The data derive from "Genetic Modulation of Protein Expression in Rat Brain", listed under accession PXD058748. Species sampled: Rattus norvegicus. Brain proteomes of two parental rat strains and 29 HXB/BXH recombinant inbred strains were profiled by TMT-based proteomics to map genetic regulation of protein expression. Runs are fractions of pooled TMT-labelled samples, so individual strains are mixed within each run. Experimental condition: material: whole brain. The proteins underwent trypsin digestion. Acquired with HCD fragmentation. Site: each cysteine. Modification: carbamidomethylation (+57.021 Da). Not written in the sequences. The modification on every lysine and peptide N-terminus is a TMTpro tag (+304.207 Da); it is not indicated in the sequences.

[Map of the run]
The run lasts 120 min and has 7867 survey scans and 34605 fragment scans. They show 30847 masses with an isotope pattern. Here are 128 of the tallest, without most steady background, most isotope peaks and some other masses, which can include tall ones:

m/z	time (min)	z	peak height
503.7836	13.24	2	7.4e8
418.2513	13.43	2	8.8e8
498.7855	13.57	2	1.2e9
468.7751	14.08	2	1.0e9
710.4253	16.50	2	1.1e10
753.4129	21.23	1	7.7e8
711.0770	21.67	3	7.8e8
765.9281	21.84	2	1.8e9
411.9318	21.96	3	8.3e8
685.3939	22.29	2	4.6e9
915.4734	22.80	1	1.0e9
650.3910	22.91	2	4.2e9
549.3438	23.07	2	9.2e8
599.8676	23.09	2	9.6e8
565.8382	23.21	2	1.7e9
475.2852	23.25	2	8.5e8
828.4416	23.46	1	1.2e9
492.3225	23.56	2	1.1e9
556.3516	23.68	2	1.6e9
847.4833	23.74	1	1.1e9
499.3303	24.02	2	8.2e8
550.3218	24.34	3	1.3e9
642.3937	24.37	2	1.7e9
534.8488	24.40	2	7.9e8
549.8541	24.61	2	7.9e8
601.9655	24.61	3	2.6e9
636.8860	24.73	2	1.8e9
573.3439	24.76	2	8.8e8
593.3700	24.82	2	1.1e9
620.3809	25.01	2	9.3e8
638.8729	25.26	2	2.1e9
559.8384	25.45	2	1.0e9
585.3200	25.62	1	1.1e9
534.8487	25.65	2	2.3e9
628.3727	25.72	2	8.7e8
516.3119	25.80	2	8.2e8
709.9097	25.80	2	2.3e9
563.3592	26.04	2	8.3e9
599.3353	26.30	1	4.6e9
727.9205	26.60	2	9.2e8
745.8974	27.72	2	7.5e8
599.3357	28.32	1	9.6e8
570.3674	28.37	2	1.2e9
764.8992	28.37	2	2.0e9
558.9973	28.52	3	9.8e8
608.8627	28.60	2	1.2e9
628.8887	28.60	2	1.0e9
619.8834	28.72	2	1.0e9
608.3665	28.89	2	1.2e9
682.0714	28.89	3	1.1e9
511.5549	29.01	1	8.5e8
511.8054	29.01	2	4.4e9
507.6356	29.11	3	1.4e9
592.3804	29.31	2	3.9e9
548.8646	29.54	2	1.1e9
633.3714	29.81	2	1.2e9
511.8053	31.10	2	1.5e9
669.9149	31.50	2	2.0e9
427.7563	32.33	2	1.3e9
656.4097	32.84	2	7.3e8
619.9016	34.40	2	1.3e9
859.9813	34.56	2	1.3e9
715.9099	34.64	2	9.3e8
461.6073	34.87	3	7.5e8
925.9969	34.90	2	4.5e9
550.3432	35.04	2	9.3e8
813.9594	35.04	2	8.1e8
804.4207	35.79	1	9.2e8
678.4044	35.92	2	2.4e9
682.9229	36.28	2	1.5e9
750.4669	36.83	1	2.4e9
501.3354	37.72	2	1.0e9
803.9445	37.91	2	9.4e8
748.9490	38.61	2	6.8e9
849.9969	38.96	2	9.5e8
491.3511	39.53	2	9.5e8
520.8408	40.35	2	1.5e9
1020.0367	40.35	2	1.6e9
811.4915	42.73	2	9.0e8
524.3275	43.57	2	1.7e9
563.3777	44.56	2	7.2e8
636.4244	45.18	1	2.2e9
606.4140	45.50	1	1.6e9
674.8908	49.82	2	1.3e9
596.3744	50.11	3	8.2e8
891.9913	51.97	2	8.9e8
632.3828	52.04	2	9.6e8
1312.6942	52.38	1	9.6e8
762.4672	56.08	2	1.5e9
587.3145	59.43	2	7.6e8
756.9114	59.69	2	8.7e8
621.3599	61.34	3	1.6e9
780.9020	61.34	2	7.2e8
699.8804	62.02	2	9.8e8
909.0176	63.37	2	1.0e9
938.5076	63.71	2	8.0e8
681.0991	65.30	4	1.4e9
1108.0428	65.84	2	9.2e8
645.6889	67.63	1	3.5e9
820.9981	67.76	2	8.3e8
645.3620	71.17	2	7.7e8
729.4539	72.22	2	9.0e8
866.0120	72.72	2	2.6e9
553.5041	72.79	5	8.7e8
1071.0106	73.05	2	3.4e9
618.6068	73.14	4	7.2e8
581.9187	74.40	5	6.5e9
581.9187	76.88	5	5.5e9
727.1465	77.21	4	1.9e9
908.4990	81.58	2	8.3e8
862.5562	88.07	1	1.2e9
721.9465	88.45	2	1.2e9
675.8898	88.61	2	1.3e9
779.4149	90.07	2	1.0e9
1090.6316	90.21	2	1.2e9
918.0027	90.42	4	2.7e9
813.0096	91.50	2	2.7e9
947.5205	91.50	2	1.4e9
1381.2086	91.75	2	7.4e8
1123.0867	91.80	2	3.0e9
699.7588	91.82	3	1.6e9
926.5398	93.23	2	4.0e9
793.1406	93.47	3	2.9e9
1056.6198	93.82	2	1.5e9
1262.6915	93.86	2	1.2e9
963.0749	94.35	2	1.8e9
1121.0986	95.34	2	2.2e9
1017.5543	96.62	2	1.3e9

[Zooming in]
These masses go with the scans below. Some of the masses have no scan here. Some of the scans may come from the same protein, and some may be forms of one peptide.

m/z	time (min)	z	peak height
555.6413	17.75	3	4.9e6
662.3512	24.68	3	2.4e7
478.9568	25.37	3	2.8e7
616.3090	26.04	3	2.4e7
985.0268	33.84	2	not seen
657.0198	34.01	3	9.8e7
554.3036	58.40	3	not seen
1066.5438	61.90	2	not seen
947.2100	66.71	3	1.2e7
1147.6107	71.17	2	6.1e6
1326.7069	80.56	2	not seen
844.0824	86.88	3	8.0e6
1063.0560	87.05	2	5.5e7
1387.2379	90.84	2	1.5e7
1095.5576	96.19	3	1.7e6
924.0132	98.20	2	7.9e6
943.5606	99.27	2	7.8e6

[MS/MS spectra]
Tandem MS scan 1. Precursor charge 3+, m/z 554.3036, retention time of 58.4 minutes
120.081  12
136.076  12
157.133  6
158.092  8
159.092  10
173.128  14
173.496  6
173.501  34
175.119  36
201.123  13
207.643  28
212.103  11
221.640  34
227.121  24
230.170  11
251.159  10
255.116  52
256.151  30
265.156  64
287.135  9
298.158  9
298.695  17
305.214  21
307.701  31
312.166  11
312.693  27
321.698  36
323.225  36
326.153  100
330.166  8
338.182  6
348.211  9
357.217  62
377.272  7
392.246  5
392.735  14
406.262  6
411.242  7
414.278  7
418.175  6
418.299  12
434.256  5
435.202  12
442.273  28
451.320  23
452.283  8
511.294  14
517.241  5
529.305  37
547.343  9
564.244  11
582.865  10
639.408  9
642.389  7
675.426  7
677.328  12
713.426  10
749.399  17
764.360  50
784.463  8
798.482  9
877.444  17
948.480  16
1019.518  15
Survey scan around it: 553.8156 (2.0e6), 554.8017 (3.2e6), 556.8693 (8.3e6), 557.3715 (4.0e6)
Proposed sequence: HSLAAISLEMER (99%)
Protein: Ciliary rootlet coiled-coil, rootletin (Crocc, A0A8I5ZN13)
Peaks accounted for:
| m/z | ion |
|---|---|
| 265.156 | b2++ |
| 357.217 | b4++ |
| 764.360 | y6 |
| 529.305 | b2 |
| 175.119 | y1 |
| 321.698 | b3++ |
| 221.640 | b1++ |
| 256.151 | b2-H2O++ |
| 442.273 | b1 |
| 312.693 | b3-H2O++ |
| 305.214 | whole tag |
| 877.444 | y7 |
| 948.480 | y8 |
| 1019.518 | y9 |
| 173.128 | SL-CO internal |
| 392.735 | b5++ |
| 511.294 | b2-H2O |
| 201.123 | SL internal |
| 435.202 | y3 |
| 677.328 | y5 |
| 564.244 | y4 |
| 713.426 | b4 |
| 348.211 | b4-H2O++ |
| 287.135 | y2-NH3 |
| 784.463 | b5 |
| 158.092 | y1-NH3 |
| 330.166 | y5-H2O++ |
| 642.389 | b3 |
| 414.278 | a1 |
| 418.175 | y3-NH3 |

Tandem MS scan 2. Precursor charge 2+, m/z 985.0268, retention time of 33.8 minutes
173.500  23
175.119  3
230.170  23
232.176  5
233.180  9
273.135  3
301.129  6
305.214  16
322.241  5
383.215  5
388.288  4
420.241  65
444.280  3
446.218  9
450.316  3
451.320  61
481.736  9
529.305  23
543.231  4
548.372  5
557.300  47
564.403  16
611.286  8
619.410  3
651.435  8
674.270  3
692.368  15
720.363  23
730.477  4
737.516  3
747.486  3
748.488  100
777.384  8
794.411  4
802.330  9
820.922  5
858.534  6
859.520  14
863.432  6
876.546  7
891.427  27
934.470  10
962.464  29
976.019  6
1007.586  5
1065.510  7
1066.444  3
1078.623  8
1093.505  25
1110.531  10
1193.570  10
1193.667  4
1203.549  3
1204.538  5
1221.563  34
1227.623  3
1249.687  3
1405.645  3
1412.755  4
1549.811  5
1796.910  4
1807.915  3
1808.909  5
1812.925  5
Proposed sequence: DHYGNAMQPSIK (99%)
Protein: Phytanoyl-CoA hydroxylase-interacting protein-like (Phyhipl, Q6AYN4)
Peaks accounted for:
| m/z | ion |
|---|---|
| 748.488 | y4 |
| 420.241 | b1 |
| 451.320 | y1 |
| 557.300 | b2 |
| 1221.563 | b8 |
| 962.464 | b6 |
| 891.427 | b5 |
| 1093.505 | b7 |
| 529.305 | a2 |
| 720.363 | b3 |
| 564.403 | y2 |
| 305.214 | whole tag |
| 692.368 | a3 |
| 859.520 | y5-NH3 |
| 934.470 | a6 |
| 1193.570 | a8 |
| 481.736 | b6++ |
| 611.286 | b8++ |
| 1078.623 | y7 |
| 651.435 | y3 |
| 777.384 | b4 |
| 876.546 | y5 |
| 1065.510 | a7 |
| 301.129 | HY internal |
| 858.534 | y5-H2O |
| 863.432 | a5 |
| 976.019 | p-H2O++ |
| 1007.586 | y6 |
| 1204.538 | b8-NH3 |
| 1549.811 | y11 |
| 730.477 | y4-H2O |
| 1412.755 | y10 |
| 273.135 | HY-CO internal |
| 1203.549 | b8-H2O |
| 1249.687 | y9 |
| 1405.645 | b10 |

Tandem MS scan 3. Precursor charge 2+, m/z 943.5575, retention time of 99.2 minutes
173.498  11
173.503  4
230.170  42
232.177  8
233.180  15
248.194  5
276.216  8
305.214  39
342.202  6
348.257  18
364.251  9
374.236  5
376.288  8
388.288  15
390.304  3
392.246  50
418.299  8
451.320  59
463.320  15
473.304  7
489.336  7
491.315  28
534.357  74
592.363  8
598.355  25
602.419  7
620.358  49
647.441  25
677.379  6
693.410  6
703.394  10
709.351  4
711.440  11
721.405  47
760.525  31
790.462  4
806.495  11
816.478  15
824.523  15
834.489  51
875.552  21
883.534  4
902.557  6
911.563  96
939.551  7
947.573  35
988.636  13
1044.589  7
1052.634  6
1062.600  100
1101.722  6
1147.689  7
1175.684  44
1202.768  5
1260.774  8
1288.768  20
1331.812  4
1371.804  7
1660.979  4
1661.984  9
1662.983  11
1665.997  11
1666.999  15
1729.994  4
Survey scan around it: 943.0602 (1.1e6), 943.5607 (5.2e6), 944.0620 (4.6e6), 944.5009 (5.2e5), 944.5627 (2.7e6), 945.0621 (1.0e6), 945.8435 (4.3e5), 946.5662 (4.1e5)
Proposed sequence: SVETLLDLIM(+15.99)K (99%)
Protein: Ras-related protein Rab-27B (Rab27b, Q99P74)
Peaks accounted for:
| m/z | ion |
|---|---|
| 1062.600 | b7 |
| 911.563 | p-CH4SO++ |
| 534.357 | y2-CH4SO |
| 451.320 | y1 |
| 834.489 | b5 |
| 392.246 | b1 |
| 620.358 | b3 |
| 721.405 | b4 |
| 1175.684 | b8 |
| 305.214 | whole tag |
| 947.573 | b6 |
| 760.525 | y4-CH4SO |
| 491.315 | b2 |
| 598.355 | y2 |
| 647.441 | y3-CH4SO |
| 875.552 | y5-CH4SO |
| 1288.768 | b9 |
| 824.523 | y4 |
| 816.478 | b5-H2O |
| 463.320 | a2 |
| 988.636 | y6-CH4SO |
| 711.440 | y3 |
| 806.495 | a5 |
| 703.394 | b4-H2O |
| 364.251 | a1 |
| 1260.774 | a9 |
| 592.363 | a3 |
| 939.551 | y5 |
| 1371.804 | b10-CH4SO |
| 473.304 | b2-H2O |
| 1147.689 | a8 |
| 1044.589 | b7-H2O |
| 342.202 | LLD internal |
| 693.410 | a4 |
| 1052.634 | y6 |
| 1101.722 | y7-CH4SO |
| 1202.768 | y8-CH4SO |
| 1331.812 | y9-CH4SO |

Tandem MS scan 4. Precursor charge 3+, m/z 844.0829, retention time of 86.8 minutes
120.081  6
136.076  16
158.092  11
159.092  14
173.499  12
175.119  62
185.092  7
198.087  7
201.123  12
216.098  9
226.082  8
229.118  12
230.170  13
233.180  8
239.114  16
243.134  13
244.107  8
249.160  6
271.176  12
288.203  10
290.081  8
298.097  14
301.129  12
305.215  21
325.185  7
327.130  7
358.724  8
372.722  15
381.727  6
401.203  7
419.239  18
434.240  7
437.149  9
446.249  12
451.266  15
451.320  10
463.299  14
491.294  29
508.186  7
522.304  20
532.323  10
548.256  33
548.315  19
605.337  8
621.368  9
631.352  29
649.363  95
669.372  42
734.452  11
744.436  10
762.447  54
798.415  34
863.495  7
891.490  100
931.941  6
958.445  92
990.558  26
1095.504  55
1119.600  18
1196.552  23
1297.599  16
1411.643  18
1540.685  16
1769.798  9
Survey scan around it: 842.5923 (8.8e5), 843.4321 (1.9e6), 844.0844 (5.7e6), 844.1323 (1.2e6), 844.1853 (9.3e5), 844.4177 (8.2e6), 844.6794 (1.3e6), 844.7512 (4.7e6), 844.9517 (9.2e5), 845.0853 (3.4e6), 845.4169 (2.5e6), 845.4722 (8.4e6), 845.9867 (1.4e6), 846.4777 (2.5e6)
Proposed sequence: WGTIEVENTTHCEFAYLR (99%)
Protein: Septin-9 (Septin9, Q9QZR6)
Peaks accounted for:
| m/z | ion |
|---|---|
| 891.490 | b5 |
| 649.363 | b3 |
| 958.445 | y7 |
| 175.119 | y1 |
| 1095.504 | y8 |
| 762.447 | b4 |
| 669.372 | y5 |
| 798.415 | y6 |
| 548.256 | y8++ |
| 491.294 | b1 |
| 631.352 | b3-H2O |
| 990.558 | b6 |
| 1196.552 | y9 |
| 305.215 | whole tag |
| 522.304 | y4 |
| 548.315 | b2 |
| 1411.643 | y11 |
| 1119.600 | b7 |
| 1297.599 | y10 |
| 1540.685 | y12 |
| 239.114 | TH internal |
| 136.076 | Imm-Y |
| 451.266 | y3 |
| 463.299 | a1 |
| 159.092 | Imm-W |
| 298.097 | HC internal |
| 243.134 | IE internal |
| 271.176 | y2-NH3 |
| 201.123 | EV-CO internal |
| 229.118 | EV internal |
| 734.452 | a4 |
| 158.092 | y1-NH3 |
| 288.203 | y2 |
| 744.436 | b4-H2O |
| 621.368 | a3 |
| 437.149 | CEF internal |
| 216.098 | NT internal |
| 290.081 | CE internal |
| 863.495 | a5 |
| 434.240 | y3-NH3 |
| 198.087 | NT-H2O internal |
| 401.203 | GTIE internal |
| 508.186 | CEFA internal |
| 120.081 | Imm-F |

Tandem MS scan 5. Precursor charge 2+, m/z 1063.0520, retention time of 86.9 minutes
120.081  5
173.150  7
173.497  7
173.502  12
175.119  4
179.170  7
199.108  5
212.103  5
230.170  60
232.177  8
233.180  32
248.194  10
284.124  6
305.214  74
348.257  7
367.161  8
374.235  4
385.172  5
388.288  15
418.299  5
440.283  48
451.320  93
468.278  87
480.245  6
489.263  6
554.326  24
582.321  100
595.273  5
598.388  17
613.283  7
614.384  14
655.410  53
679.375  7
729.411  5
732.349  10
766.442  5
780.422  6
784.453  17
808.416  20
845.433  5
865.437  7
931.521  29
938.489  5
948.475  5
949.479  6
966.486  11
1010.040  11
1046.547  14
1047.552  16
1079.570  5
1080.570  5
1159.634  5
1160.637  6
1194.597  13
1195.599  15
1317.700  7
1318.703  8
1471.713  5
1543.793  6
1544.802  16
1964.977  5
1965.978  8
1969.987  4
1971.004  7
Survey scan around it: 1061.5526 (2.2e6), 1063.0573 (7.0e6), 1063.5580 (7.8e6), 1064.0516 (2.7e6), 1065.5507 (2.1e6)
Proposed sequence: YNPEGTIDFEGFK (90%)
Protein: Diacylglycerol kinase (Dgkb, A0A8I5ZWT2)
Peaks accounted for:
| m/z | ion |
|---|---|
| 582.321 | b2 |
| 451.320 | y1 |
| 468.278 | b1 |
| 305.214 | whole tag |
| 655.410 | y3 |
| 440.283 | a1 |
| 931.521 | y5 |
| 554.326 | a2 |
| 808.416 | b4 |
| 784.453 | y4 |
| 598.388 | y2 |
| 1047.552 | y6 isotope |
| 1195.599 | b8 isotope |
| 1046.547 | y6 |
| 1194.597 | b8 |
| 966.486 | b6 |
| 1318.703 | y9 isotope |
| 613.283 | PEGTID internal |
| 865.437 | b5 |
| 679.375 | b3 |
| 1317.700 | y9 |
| 780.422 | a4 |
| 949.479 | b6-H2O isotope |
| 1543.793 | y11 |
| 284.124 | PEG internal |
| 1160.637 | y7 isotope |
| 385.172 | PEGT internal |
| 948.475 | b6-H2O |
| 1080.570 | b7 isotope |
| 766.442 | y4-H2O |
| 120.081 | Imm-F |
| 1079.570 | b7 |
| 1159.634 | y7 |
| 212.103 | NP internal |
| 938.489 | a6 |

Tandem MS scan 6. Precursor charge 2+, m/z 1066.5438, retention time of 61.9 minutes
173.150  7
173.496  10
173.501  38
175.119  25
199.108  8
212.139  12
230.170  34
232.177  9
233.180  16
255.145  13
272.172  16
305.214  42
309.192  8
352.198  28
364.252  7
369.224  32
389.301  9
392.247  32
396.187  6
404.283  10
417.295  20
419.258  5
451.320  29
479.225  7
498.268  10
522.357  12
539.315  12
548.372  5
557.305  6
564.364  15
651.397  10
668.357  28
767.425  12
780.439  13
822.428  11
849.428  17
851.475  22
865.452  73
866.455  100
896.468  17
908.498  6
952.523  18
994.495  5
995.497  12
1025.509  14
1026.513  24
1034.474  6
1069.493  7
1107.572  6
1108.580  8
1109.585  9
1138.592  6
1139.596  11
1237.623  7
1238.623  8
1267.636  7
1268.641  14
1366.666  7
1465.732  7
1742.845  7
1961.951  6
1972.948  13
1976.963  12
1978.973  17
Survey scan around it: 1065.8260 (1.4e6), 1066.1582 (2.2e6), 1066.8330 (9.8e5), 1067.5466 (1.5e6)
Proposed sequence: SFEVEEIEPPNSTPPR (99%)
Protein: Septin-9 (Septin9, Q9QZR6)
Peaks accounted for:
| m/z | ion |
|---|---|
| 865.452 | y8 |
| 305.214 | whole tag |
| 369.224 | y3 |
| 392.247 | b1 |
| 352.198 | y3-NH3 |
| 668.357 | b3 |
| 175.119 | y1 |
| 896.468 | b5 |
| 272.172 | y2 |
| 1025.509 | b6 |
| 255.145 | y2-NH3 |
| 767.425 | b4 |
| 539.315 | b2 |
| 1109.585 | y10 2nd isotope |
| 1108.580 | y10 isotope |
| 1267.636 | b8 |
| 364.252 | a1 |
| 557.305 | y5 |
| 396.187 | PPNS internal |
| 1107.572 | y10 |
| 1138.592 | b7 |
| 994.495 | y9 |

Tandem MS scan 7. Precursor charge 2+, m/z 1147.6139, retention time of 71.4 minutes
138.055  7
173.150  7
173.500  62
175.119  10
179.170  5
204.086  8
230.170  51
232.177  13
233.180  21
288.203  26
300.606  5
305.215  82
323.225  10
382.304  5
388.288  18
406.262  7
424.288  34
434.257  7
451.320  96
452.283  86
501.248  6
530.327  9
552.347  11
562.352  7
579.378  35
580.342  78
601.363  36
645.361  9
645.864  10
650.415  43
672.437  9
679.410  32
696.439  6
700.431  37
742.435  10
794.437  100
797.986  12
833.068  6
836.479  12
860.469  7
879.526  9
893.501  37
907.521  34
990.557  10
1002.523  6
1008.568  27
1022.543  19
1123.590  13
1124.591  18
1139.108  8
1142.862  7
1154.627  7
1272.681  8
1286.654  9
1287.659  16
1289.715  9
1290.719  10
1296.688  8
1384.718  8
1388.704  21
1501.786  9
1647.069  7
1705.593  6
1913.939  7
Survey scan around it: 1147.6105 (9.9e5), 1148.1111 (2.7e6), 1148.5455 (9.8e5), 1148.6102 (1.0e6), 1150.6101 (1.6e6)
Proposed sequence: FQVDITYTEGGEAQK (99%)
Protein: BR serine/threonine kinase 2 (Brsk2, A0A8I6ABA6)
Peaks accounted for:
| m/z | ion |
|---|---|
| 794.437 | b4 |
| 451.320 | y1 |
| 452.283 | b1 |
| 305.215 | whole tag |
| 580.342 | b2 |
| 650.415 | y3 |
| 893.501 | y6 |
| 579.378 | y2 |
| 907.521 | b5 |
| 424.288 | a1 |
| 679.410 | b3 |
| 1008.568 | b6 |
| 1022.543 | y7 |
| 1124.591 | y8 isotope |
| 1123.590 | y8 |
| 836.479 | y5 |
| 552.347 | a2 |
| 990.557 | b6-H2O |
| 1286.654 | y9 |
| 879.526 | a5 |
| 1139.108 | p-NH3++ |
| 1272.681 | b8 |
| 562.352 | y2-NH3 |

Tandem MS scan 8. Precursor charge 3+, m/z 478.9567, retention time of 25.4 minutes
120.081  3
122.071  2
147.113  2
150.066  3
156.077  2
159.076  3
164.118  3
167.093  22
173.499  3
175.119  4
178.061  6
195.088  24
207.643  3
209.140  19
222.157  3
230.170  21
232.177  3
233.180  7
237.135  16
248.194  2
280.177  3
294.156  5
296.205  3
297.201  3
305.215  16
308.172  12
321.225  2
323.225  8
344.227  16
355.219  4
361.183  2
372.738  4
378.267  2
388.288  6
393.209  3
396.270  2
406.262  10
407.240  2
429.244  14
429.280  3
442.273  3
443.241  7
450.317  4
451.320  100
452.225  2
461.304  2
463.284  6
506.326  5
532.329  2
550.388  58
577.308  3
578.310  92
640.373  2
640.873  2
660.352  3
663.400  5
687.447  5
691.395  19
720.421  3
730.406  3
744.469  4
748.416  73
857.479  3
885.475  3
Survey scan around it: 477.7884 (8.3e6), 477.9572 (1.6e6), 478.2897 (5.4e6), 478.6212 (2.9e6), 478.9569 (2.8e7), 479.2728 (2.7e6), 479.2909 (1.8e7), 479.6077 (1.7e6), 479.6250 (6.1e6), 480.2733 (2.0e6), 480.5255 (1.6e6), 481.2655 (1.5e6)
Proposed sequence: TGDLGHVK (99%)
Protein: Trafficking protein particle complex subunit 9 (Trappc9, E9PU02)
Peaks accounted for:
| m/z | ion |
|---|---|
| 451.320 | y1 |
| 578.310 | b3 |
| 748.416 | b5 |
| 550.388 | y2 |
| 195.088 | GH internal |
| 167.093 | GH-CO internal |
| 691.395 | b4 |
| 209.140 | HV-CO internal |
| 305.215 | whole tag |
| 344.227 | y3++ |
| 237.135 | HV internal |
| 308.172 | LGH internal |
| 406.262 | b1 |
| 443.241 | b6++ |
| 463.284 | b2 |
| 687.447 | y3 |
| 294.156 | GHV internal |
| 663.400 | a4 |
| 372.738 | y4++ |
| 744.469 | y4 |
| 885.475 | b6 |
| 857.479 | a6 |
| 720.421 | a5 |
| 730.406 | b5-H2O |
| 429.280 | y5++ |
| 378.267 | a1 |
| 407.240 | LGHV internal |

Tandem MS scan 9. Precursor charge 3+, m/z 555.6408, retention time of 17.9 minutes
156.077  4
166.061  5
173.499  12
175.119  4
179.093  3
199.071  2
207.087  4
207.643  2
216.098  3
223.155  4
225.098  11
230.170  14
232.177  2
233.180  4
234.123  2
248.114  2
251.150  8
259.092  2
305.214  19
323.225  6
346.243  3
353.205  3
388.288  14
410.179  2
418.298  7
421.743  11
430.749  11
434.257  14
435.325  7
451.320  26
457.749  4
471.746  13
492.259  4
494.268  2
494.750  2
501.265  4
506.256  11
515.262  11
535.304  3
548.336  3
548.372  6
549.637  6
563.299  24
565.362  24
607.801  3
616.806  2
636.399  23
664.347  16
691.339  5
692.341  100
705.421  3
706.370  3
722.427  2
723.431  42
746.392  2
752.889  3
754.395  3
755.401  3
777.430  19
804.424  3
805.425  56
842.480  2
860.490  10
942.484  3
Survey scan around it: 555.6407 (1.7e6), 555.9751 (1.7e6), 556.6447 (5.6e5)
Proposed sequence: EEEIHSANK (99%)
Protein: Rho guanine nucleotide exchange factor 10-like protein (Arhgef10l, M0RBM9)
Peaks accounted for:
| m/z | ion |
|---|---|
| 692.341 | b3 |
| 805.425 | b4 |
| 723.431 | y4 |
| 451.320 | y1 |
| 565.362 | y2 |
| 563.299 | b2 |
| 636.399 | y3 |
| 777.430 | a4 |
| 305.214 | whole tag |
| 664.347 | a3 |
| 434.257 | b1 |
| 471.746 | b5++ |
| 430.749 | y5++ |
| 225.098 | HS internal |
| 506.256 | b6-H2O++ |
| 421.743 | y5-H2O++ |
| 515.262 | b6++ |
| 860.490 | y5 |
| 251.150 | IH internal |
| 549.637 | p-H2O+++ |
| 207.087 | HS-H2O internal |
| 223.155 | IH-CO internal |
| 705.421 | y4-H2O |
| 942.484 | b5 |
| 535.304 | a2 |
| 548.336 | y2-NH3 |
| 607.801 | b8++ |
| 842.480 | y5-H2O |
| 410.179 | HSAN internal |
| 259.092 | EE internal |

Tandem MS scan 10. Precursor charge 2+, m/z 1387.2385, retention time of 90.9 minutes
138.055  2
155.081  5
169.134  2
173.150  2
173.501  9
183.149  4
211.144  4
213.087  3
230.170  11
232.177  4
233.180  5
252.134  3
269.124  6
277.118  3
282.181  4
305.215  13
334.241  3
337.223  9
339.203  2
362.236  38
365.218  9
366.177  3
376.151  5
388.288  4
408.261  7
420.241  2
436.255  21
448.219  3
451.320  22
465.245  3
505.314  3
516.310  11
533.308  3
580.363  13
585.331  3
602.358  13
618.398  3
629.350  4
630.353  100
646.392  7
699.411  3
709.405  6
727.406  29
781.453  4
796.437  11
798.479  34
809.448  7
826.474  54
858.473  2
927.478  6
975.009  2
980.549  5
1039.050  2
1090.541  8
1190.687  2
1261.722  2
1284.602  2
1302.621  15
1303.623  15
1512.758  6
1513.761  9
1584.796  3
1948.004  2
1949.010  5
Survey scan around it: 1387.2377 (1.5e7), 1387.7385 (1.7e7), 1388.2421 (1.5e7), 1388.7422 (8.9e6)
Proposed sequence: GPGNPVPGPLAPLPDYMSEEK (99%)
Protein: Pre-mRNA-processing-splicing factor 8 (Prpf8, G3V6H2)
Peaks accounted for:
| m/z | ion |
|---|---|
| 630.353 | b4 |
| 826.474 | b6 |
| 362.236 | b1 |
| 798.479 | a6 |
| 727.406 | b5 |
| 451.320 | y1 |
| 436.255 | PGPLA internal |
| 1303.623 | y8 isotope |
| 1302.621 | y8 |
| 602.358 | a4 |
| 305.215 | whole tag |
| 580.363 | y2 |
| 516.310 | b3 |
| 796.437 | y4 |
| 365.218 | PGPL internal |
| 1513.761 | y10 isotope |
| 1090.541 | y6 |
| 809.448 | b6-NH3 |
| 269.124 | PGN internal |
| 1512.758 | y10 |
| 927.478 | y5 |
| 709.405 | y3 |
| 980.549 | b8 |
| 376.151 | PDY internal |
| 155.081 | PG internal |
| 211.144 | PL internal |
| 183.149 | PL-CO internal |
| 282.181 | PLA internal |
| 366.177 | PGNP internal |
| 465.245 | PGNPV internal |
| 334.241 | a1 |
| 533.308 | PGPLAP internal |
| 252.134 | PGP internal |
| 699.411 | a5 |
| 213.087 | PD internal |
| 1190.687 | b10 |
| 1948.004 | y15 |
| 1284.602 | y8-H2O |
| 1261.722 | b11 |
| 339.203 | GPLA internal |

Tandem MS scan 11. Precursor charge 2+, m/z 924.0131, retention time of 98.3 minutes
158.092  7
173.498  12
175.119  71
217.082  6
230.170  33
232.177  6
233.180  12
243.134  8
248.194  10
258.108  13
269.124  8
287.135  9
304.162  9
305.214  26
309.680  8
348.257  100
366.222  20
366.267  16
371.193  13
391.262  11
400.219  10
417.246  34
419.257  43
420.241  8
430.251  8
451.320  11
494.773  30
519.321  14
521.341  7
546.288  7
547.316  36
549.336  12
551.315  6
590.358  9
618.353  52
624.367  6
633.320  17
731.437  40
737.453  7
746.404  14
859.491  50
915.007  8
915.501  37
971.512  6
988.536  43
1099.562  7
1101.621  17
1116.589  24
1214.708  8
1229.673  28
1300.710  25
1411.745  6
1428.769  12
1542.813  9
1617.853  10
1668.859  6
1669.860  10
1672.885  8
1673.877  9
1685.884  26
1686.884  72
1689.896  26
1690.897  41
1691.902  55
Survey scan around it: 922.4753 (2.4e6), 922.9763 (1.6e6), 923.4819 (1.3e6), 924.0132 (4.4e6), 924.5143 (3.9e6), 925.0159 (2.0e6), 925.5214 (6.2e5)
Proposed sequence: NQALQELISELER (99%)
Protein: E3 ubiquitin-protein ligase TRIM21 (Trim21, D4ACF2)
Peaks accounted for:
| m/z | ion |
|---|---|
| 175.119 | y1 |
| 618.353 | b3 |
| 859.491 | b5 |
| 419.257 | b1 |
| 988.536 | b6 |
| 731.437 | b4 |
| 915.501 | p-NH3++ |
| 547.316 | b2 |
| 417.246 | y3 |
| 494.773 | y8++ |
| 1229.673 | y10 |
| 305.214 | whole tag |
| 1300.710 | y11 |
| 1116.589 | y9 |
| 633.320 | y5 |
| 1101.621 | b7 |
| 519.321 | a2 |
| 746.404 | y6 |
| 371.193 | LQE internal |
| 258.108 | QE internal |
| 1428.769 | y12 |
| 391.262 | a1 |
| 400.219 | y3-NH3 |
| 287.135 | y2-NH3 |
| 590.358 | a3 |
| 304.162 | y2 |
| 915.007 | p-H2O++ |
| 1214.708 | b8 |
| 430.251 | y7++ |
| 243.134 | EL internal |
| 546.288 | y4 |
| 158.092 | y1-NH3 |
| 1099.562 | y9-NH3 |
| 217.082 | SE internal |
| 1411.745 | y12-NH3 |
| 971.512 | b6-NH3 |

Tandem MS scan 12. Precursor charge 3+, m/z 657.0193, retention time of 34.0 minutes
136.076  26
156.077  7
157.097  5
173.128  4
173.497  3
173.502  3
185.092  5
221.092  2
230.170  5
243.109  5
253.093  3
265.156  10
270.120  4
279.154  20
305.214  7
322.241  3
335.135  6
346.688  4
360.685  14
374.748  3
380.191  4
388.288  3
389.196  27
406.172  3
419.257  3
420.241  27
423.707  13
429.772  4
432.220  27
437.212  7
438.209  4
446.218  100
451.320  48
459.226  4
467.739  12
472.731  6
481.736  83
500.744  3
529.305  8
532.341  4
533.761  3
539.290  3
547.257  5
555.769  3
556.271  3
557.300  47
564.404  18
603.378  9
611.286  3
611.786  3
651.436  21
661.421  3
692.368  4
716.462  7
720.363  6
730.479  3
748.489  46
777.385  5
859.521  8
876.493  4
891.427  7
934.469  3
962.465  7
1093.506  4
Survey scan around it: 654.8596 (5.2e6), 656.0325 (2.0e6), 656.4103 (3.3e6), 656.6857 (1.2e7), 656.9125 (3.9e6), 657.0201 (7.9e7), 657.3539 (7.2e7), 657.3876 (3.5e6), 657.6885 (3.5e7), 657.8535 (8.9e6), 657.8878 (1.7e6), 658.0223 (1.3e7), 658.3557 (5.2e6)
The same neutral mass as scan 2, at another charge and at about the same time. Shared peaks include scan 2's b6, b6++, b7, b8++, y1, y2, y3 and y4.
Proposed sequence: DHYGNAMQPSIK (99%)
Protein: Phytanoyl-CoA hydroxylase-interacting protein-like (Phyhipl, Q6AYN4)
Peaks accounted for:
| m/z | ion |
|---|---|
| 446.218 | b5++ |
| 481.736 | b6++ |
| 451.320 | y1 |
| 557.300 | b2 |
| 748.489 | y4 |
| 389.196 | b4++ |
| 420.241 | b1 |
| 136.076 | Imm-Y |
| 651.436 | y3 |
| 279.154 | b2++ |
| 564.404 | y2 |
| 360.685 | b3++ |
| 529.305 | a2 |
| 859.521 | y5-NH3 |
| 891.427 | b5 |
| 962.465 | b6 |
| 305.214 | whole tag |
| 437.212 | b5-H2O++ |
| 472.731 | b6-H2O++ |
| 335.135 | YGN internal |
| 720.363 | b3 |
| 185.092 | PS internal |
| 547.257 | b7++ |
| 243.109 | GNA internal |
| 777.385 | b4 |
| 157.097 | PS-CO internal |
| 429.772 | y5-H2O++ |
| 692.368 | a3 |
| 380.191 | b4-H2O++ |
| 1093.506 | b7 |
| 374.748 | y4++ |
| 730.479 | y4-H2O |
| 406.172 | YGNA internal |
| 539.290 | b2-H2O |
| 934.469 | a6 |
| 611.786 | b8++ isotope |
| 611.286 | b8++ |
| 221.092 | YG internal |

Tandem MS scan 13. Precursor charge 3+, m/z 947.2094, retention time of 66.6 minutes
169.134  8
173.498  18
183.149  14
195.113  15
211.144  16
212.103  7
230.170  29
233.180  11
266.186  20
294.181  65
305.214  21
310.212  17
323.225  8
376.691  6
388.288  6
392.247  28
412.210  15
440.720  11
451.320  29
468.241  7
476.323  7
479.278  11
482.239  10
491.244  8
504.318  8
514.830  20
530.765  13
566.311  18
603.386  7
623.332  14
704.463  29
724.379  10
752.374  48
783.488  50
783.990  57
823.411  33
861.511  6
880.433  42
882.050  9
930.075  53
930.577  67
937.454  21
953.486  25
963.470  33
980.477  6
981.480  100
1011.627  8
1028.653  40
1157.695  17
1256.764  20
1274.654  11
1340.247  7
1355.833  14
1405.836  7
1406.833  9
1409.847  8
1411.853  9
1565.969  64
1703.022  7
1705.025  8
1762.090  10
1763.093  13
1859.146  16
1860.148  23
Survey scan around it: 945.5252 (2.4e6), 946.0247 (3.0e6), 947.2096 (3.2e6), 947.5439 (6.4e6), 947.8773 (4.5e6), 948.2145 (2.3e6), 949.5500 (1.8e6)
Proposed sequence: SSSGEAGTPPVPIVVEPARPGVK (99%)
Protein: Microtubule-associated serine/threonine-protein kinase 1 (Mast1, Q810W7)
Peaks accounted for:
| m/z | ion |
|---|---|
| 981.480 | b8 |
| 930.577 | y15++ isotope |
| 294.181 | PPV internal |
| 1565.969 | y12 |
| 783.990 | y12++ isotope |
| 930.075 | y15++ |
| 783.488 | y12++ |
| 752.374 | b5 |
| 880.433 | b7 |
| 1028.653 | y7 |
| 963.470 | b8-H2O |
| 823.411 | b6 |
| 704.463 | y4 |
| 451.320 | y1 |
| 392.247 | b1 |
| 953.486 | a8 |
| 1860.148 | y15 isotope |
| 305.214 | whole tag |
| 1256.764 | y9 |
| 514.830 | y7++ |
| 566.311 | b3 |
| 310.212 | VPI internal |
| 1157.695 | y8 |
| 1859.146 | y15 |
| 211.144 | PI internal |
| 195.113 | PP internal |
| 1355.833 | y10 |
| 623.332 | b4 |
| 183.149 | PI-CO internal |
| 1763.093 | y14 isotope |
| 479.278 | b2 |
| 1274.654 | b11 |
| 1762.090 | y14 |
| 724.379 | a5 |
| 504.318 | PPVPI internal |
| 1011.627 | y7-NH3 |
| 603.386 | PPVPIV internal |

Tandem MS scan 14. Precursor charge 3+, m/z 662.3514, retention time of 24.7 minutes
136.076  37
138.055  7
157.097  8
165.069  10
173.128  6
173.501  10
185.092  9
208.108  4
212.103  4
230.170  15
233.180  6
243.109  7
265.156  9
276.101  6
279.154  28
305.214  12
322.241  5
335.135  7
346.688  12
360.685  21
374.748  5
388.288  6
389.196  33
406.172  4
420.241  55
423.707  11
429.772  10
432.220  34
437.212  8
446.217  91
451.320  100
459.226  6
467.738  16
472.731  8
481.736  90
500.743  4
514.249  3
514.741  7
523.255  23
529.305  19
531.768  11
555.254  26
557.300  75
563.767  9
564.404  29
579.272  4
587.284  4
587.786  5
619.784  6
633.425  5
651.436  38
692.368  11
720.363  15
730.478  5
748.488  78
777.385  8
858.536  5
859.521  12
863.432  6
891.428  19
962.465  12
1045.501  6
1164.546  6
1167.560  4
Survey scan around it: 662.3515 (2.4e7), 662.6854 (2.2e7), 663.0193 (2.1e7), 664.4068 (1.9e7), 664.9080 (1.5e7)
Compared with scan 2, this peptide measures about 15.99 Da heavier. The peaks in common include that scan's b4, b5, b6, b6++, y1, y2, y3 and y4.
Proposed sequence: DHYGNAM(+15.99)QPSIK (99%)
Protein: Phytanoyl-CoA hydroxylase-interacting protein-like (Phyhipl, Q6AYN4)
Peaks accounted for:
| m/z | ion |
|---|---|
| 451.320 | y1 |
| 446.217 | b5++ |
| 481.736 | b6++ |
| 748.488 | y4 |
| 557.300 | b2 |
| 420.241 | b1 |
| 651.436 | y3 |
| 136.076 | Imm-Y |
| 389.196 | b4++ |
| 564.404 | y2 |
| 279.154 | b2++ |
| 555.254 | b7++ |
| 360.685 | b3++ |
| 529.305 | a2 |
| 891.428 | b5 |
| 720.363 | b3 |
| 859.521 | y5-NH3 |
| 305.214 | whole tag |
| 962.465 | b6 |
| 692.368 | a3 |
| 429.772 | y5-H2O++ |
| 185.092 | PS internal |
| 472.731 | b6-H2O++ |
| 777.385 | b4 |
| 437.212 | b5-H2O++ |
| 157.097 | PS-CO internal |
| 335.135 | YGN internal |
| 243.109 | GNA internal |
| 1045.501 | b7-CH4SO |
| 863.432 | a5 |
| 276.101 | M(+15.99)Q internal |
| 858.536 | y5-H2O |
| 730.478 | y4-H2O |
| 633.425 | y3-H2O |
| 374.748 | y4++ |
| 406.172 | YGNA internal |

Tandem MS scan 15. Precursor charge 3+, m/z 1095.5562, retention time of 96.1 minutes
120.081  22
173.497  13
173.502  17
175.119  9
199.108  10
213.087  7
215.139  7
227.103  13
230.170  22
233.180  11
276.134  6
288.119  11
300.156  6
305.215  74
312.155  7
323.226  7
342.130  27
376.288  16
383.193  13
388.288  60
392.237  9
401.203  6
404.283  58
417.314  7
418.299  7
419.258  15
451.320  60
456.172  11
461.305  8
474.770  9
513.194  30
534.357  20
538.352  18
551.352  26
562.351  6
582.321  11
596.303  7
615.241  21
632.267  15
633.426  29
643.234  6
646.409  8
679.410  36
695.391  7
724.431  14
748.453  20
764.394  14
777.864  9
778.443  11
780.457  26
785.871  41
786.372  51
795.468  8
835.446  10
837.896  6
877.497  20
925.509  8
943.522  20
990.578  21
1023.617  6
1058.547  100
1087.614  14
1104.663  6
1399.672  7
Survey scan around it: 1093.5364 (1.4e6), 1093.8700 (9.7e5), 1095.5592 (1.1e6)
Proposed sequence: VFQTYDPEDNGFIADTLLEDVM(+15.99)K (90%)
Protein: Ubiquitin carboxyl-terminal hydrolase MINDY (Mindy3, A6JM32)
Peaks accounted for:
| m/z | ion |
|---|---|
| 1058.547 | b6 |
| 305.215 | whole tag |
| 451.320 | y1 |
| 404.283 | b1 |
| 679.410 | b3 |
| 513.194 | PEDNG internal |
| 633.426 | y3-CH4SO |
| 342.130 | DPE internal |
| 780.457 | b4 |
| 551.352 | b2 |
| 120.081 | Imm-F |
| 990.578 | y6-CH4SO |
| 534.357 | y2-CH4SO |
| 748.453 | y4-CH4SO |
| 943.522 | b5 |
| 877.497 | y5-CH4SO |
| 376.288 | a1 |
| 456.172 | PEDN internal |
| 288.119 | ADT internal |
| 925.509 | b5-H2O |
| 1399.672 | b9 |
| 300.156 | IAD internal |
| 401.203 | IADT internal |

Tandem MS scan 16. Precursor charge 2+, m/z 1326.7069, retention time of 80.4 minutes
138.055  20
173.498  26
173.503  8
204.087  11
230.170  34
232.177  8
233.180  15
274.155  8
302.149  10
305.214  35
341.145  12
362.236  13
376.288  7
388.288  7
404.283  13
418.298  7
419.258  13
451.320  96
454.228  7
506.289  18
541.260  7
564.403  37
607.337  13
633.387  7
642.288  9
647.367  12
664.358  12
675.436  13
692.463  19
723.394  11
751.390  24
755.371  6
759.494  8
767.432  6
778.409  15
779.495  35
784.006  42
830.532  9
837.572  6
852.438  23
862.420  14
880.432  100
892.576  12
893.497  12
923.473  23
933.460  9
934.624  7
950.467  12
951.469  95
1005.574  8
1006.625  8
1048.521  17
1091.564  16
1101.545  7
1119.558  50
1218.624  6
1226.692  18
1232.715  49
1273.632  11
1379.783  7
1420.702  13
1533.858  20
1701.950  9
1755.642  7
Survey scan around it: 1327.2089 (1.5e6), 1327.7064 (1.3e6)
Proposed sequence: GGSTGSEAPAPGFPENLSQLK (99%)
Protein: RCG60860 (Ado, A6JKV8)
Peaks accounted for:
| m/z | ion |
|---|---|
| 880.432 | b7 |
| 451.320 | y1 |
| 951.469 | b8 |
| 1119.558 | b10 |
| 1232.715 | y8 |
| 564.403 | y2 |
| 305.214 | whole tag |
| 779.495 | y4 |
| 751.390 | b6 |
| 852.438 | a7 |
| 923.473 | a8 |
| 1533.858 | y11 |
| 692.463 | y3 |
| 506.289 | b3 |
| 1048.521 | b9 |
| 1091.564 | a10 |
| 862.420 | b7-H2O |
| 362.236 | b1 |
| 607.337 | b4 |
| 419.258 | b2 |
| 1420.702 | b13 |
| 675.436 | y3-NH3 |
| 892.576 | y5 |
| 341.145 | PEN internal |
| 664.358 | b5 |
| 1273.632 | b12 |
| 723.394 | a6 |
| 302.149 | PGF internal |
| 933.460 | b8-H2O |
| 642.288 | PGFPEN internal |
| 1701.950 | y13 |
| 1006.625 | y6 |
| 1101.545 | b10-H2O |
| 541.260 | PENLS internal |
| 454.228 | PENL internal |
| 1379.783 | y9 |
| 767.432 | y11++ |

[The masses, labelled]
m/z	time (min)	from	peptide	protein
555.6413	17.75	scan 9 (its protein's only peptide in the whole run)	EEEIHSANK	Arhgef10l (rests on one peptide)
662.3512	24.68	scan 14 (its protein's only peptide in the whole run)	DHYGNAM(+15.99)QPSIK	Phyhipl (rests on one peptide)
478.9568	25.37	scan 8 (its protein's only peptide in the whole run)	TGDLGHVK	Trappc9 (rests on one peptide)
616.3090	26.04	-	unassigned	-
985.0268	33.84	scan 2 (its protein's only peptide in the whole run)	DHYGNAMQPSIK	Phyhipl (rests on one peptide)
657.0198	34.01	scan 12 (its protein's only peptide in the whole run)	DHYGNAMQPSIK	Phyhipl (rests on one peptide)
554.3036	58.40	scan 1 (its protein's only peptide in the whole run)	HSLAAISLEMER	Crocc (rests on one peptide)
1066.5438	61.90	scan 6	SFEVEEIEPPNSTPPR	Septin9
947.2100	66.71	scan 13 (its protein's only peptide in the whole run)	SSSGEAGTPPVPIVVEPARPGVK	Mast1 (rests on one peptide)
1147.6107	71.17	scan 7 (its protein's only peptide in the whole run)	FQVDITYTEGGEAQK	Brsk2 (rests on one peptide)
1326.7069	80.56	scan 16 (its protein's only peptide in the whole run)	GGSTGSEAPAPGFPENLSQLK	Ado (rests on one peptide)
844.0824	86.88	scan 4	WGTIEVENTTHCEFAYLR	Septin9
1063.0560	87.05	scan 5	YNPEGTIDFEGFK	Dgkb
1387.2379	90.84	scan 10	GPGNPVPGPLAPLPDYMSEEK	Prpf8
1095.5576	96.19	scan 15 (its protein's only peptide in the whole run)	VFQTYDPEDNGFIADTLLEDVM(+15.99)K	Mindy3 (rests on one peptide)
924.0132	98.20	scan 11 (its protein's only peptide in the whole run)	NQALQELISELER	Trim21 (rests on one peptide)
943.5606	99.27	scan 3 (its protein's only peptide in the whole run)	SVETLLDLIM(+15.99)K	Rab27b (rests on one peptide)

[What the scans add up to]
- Scans 4 and 6: 2 peptides of Septin-9 (Septin9, Q9QZR6). These scans cover residues 12-27 and 499-516 of its 564 residues.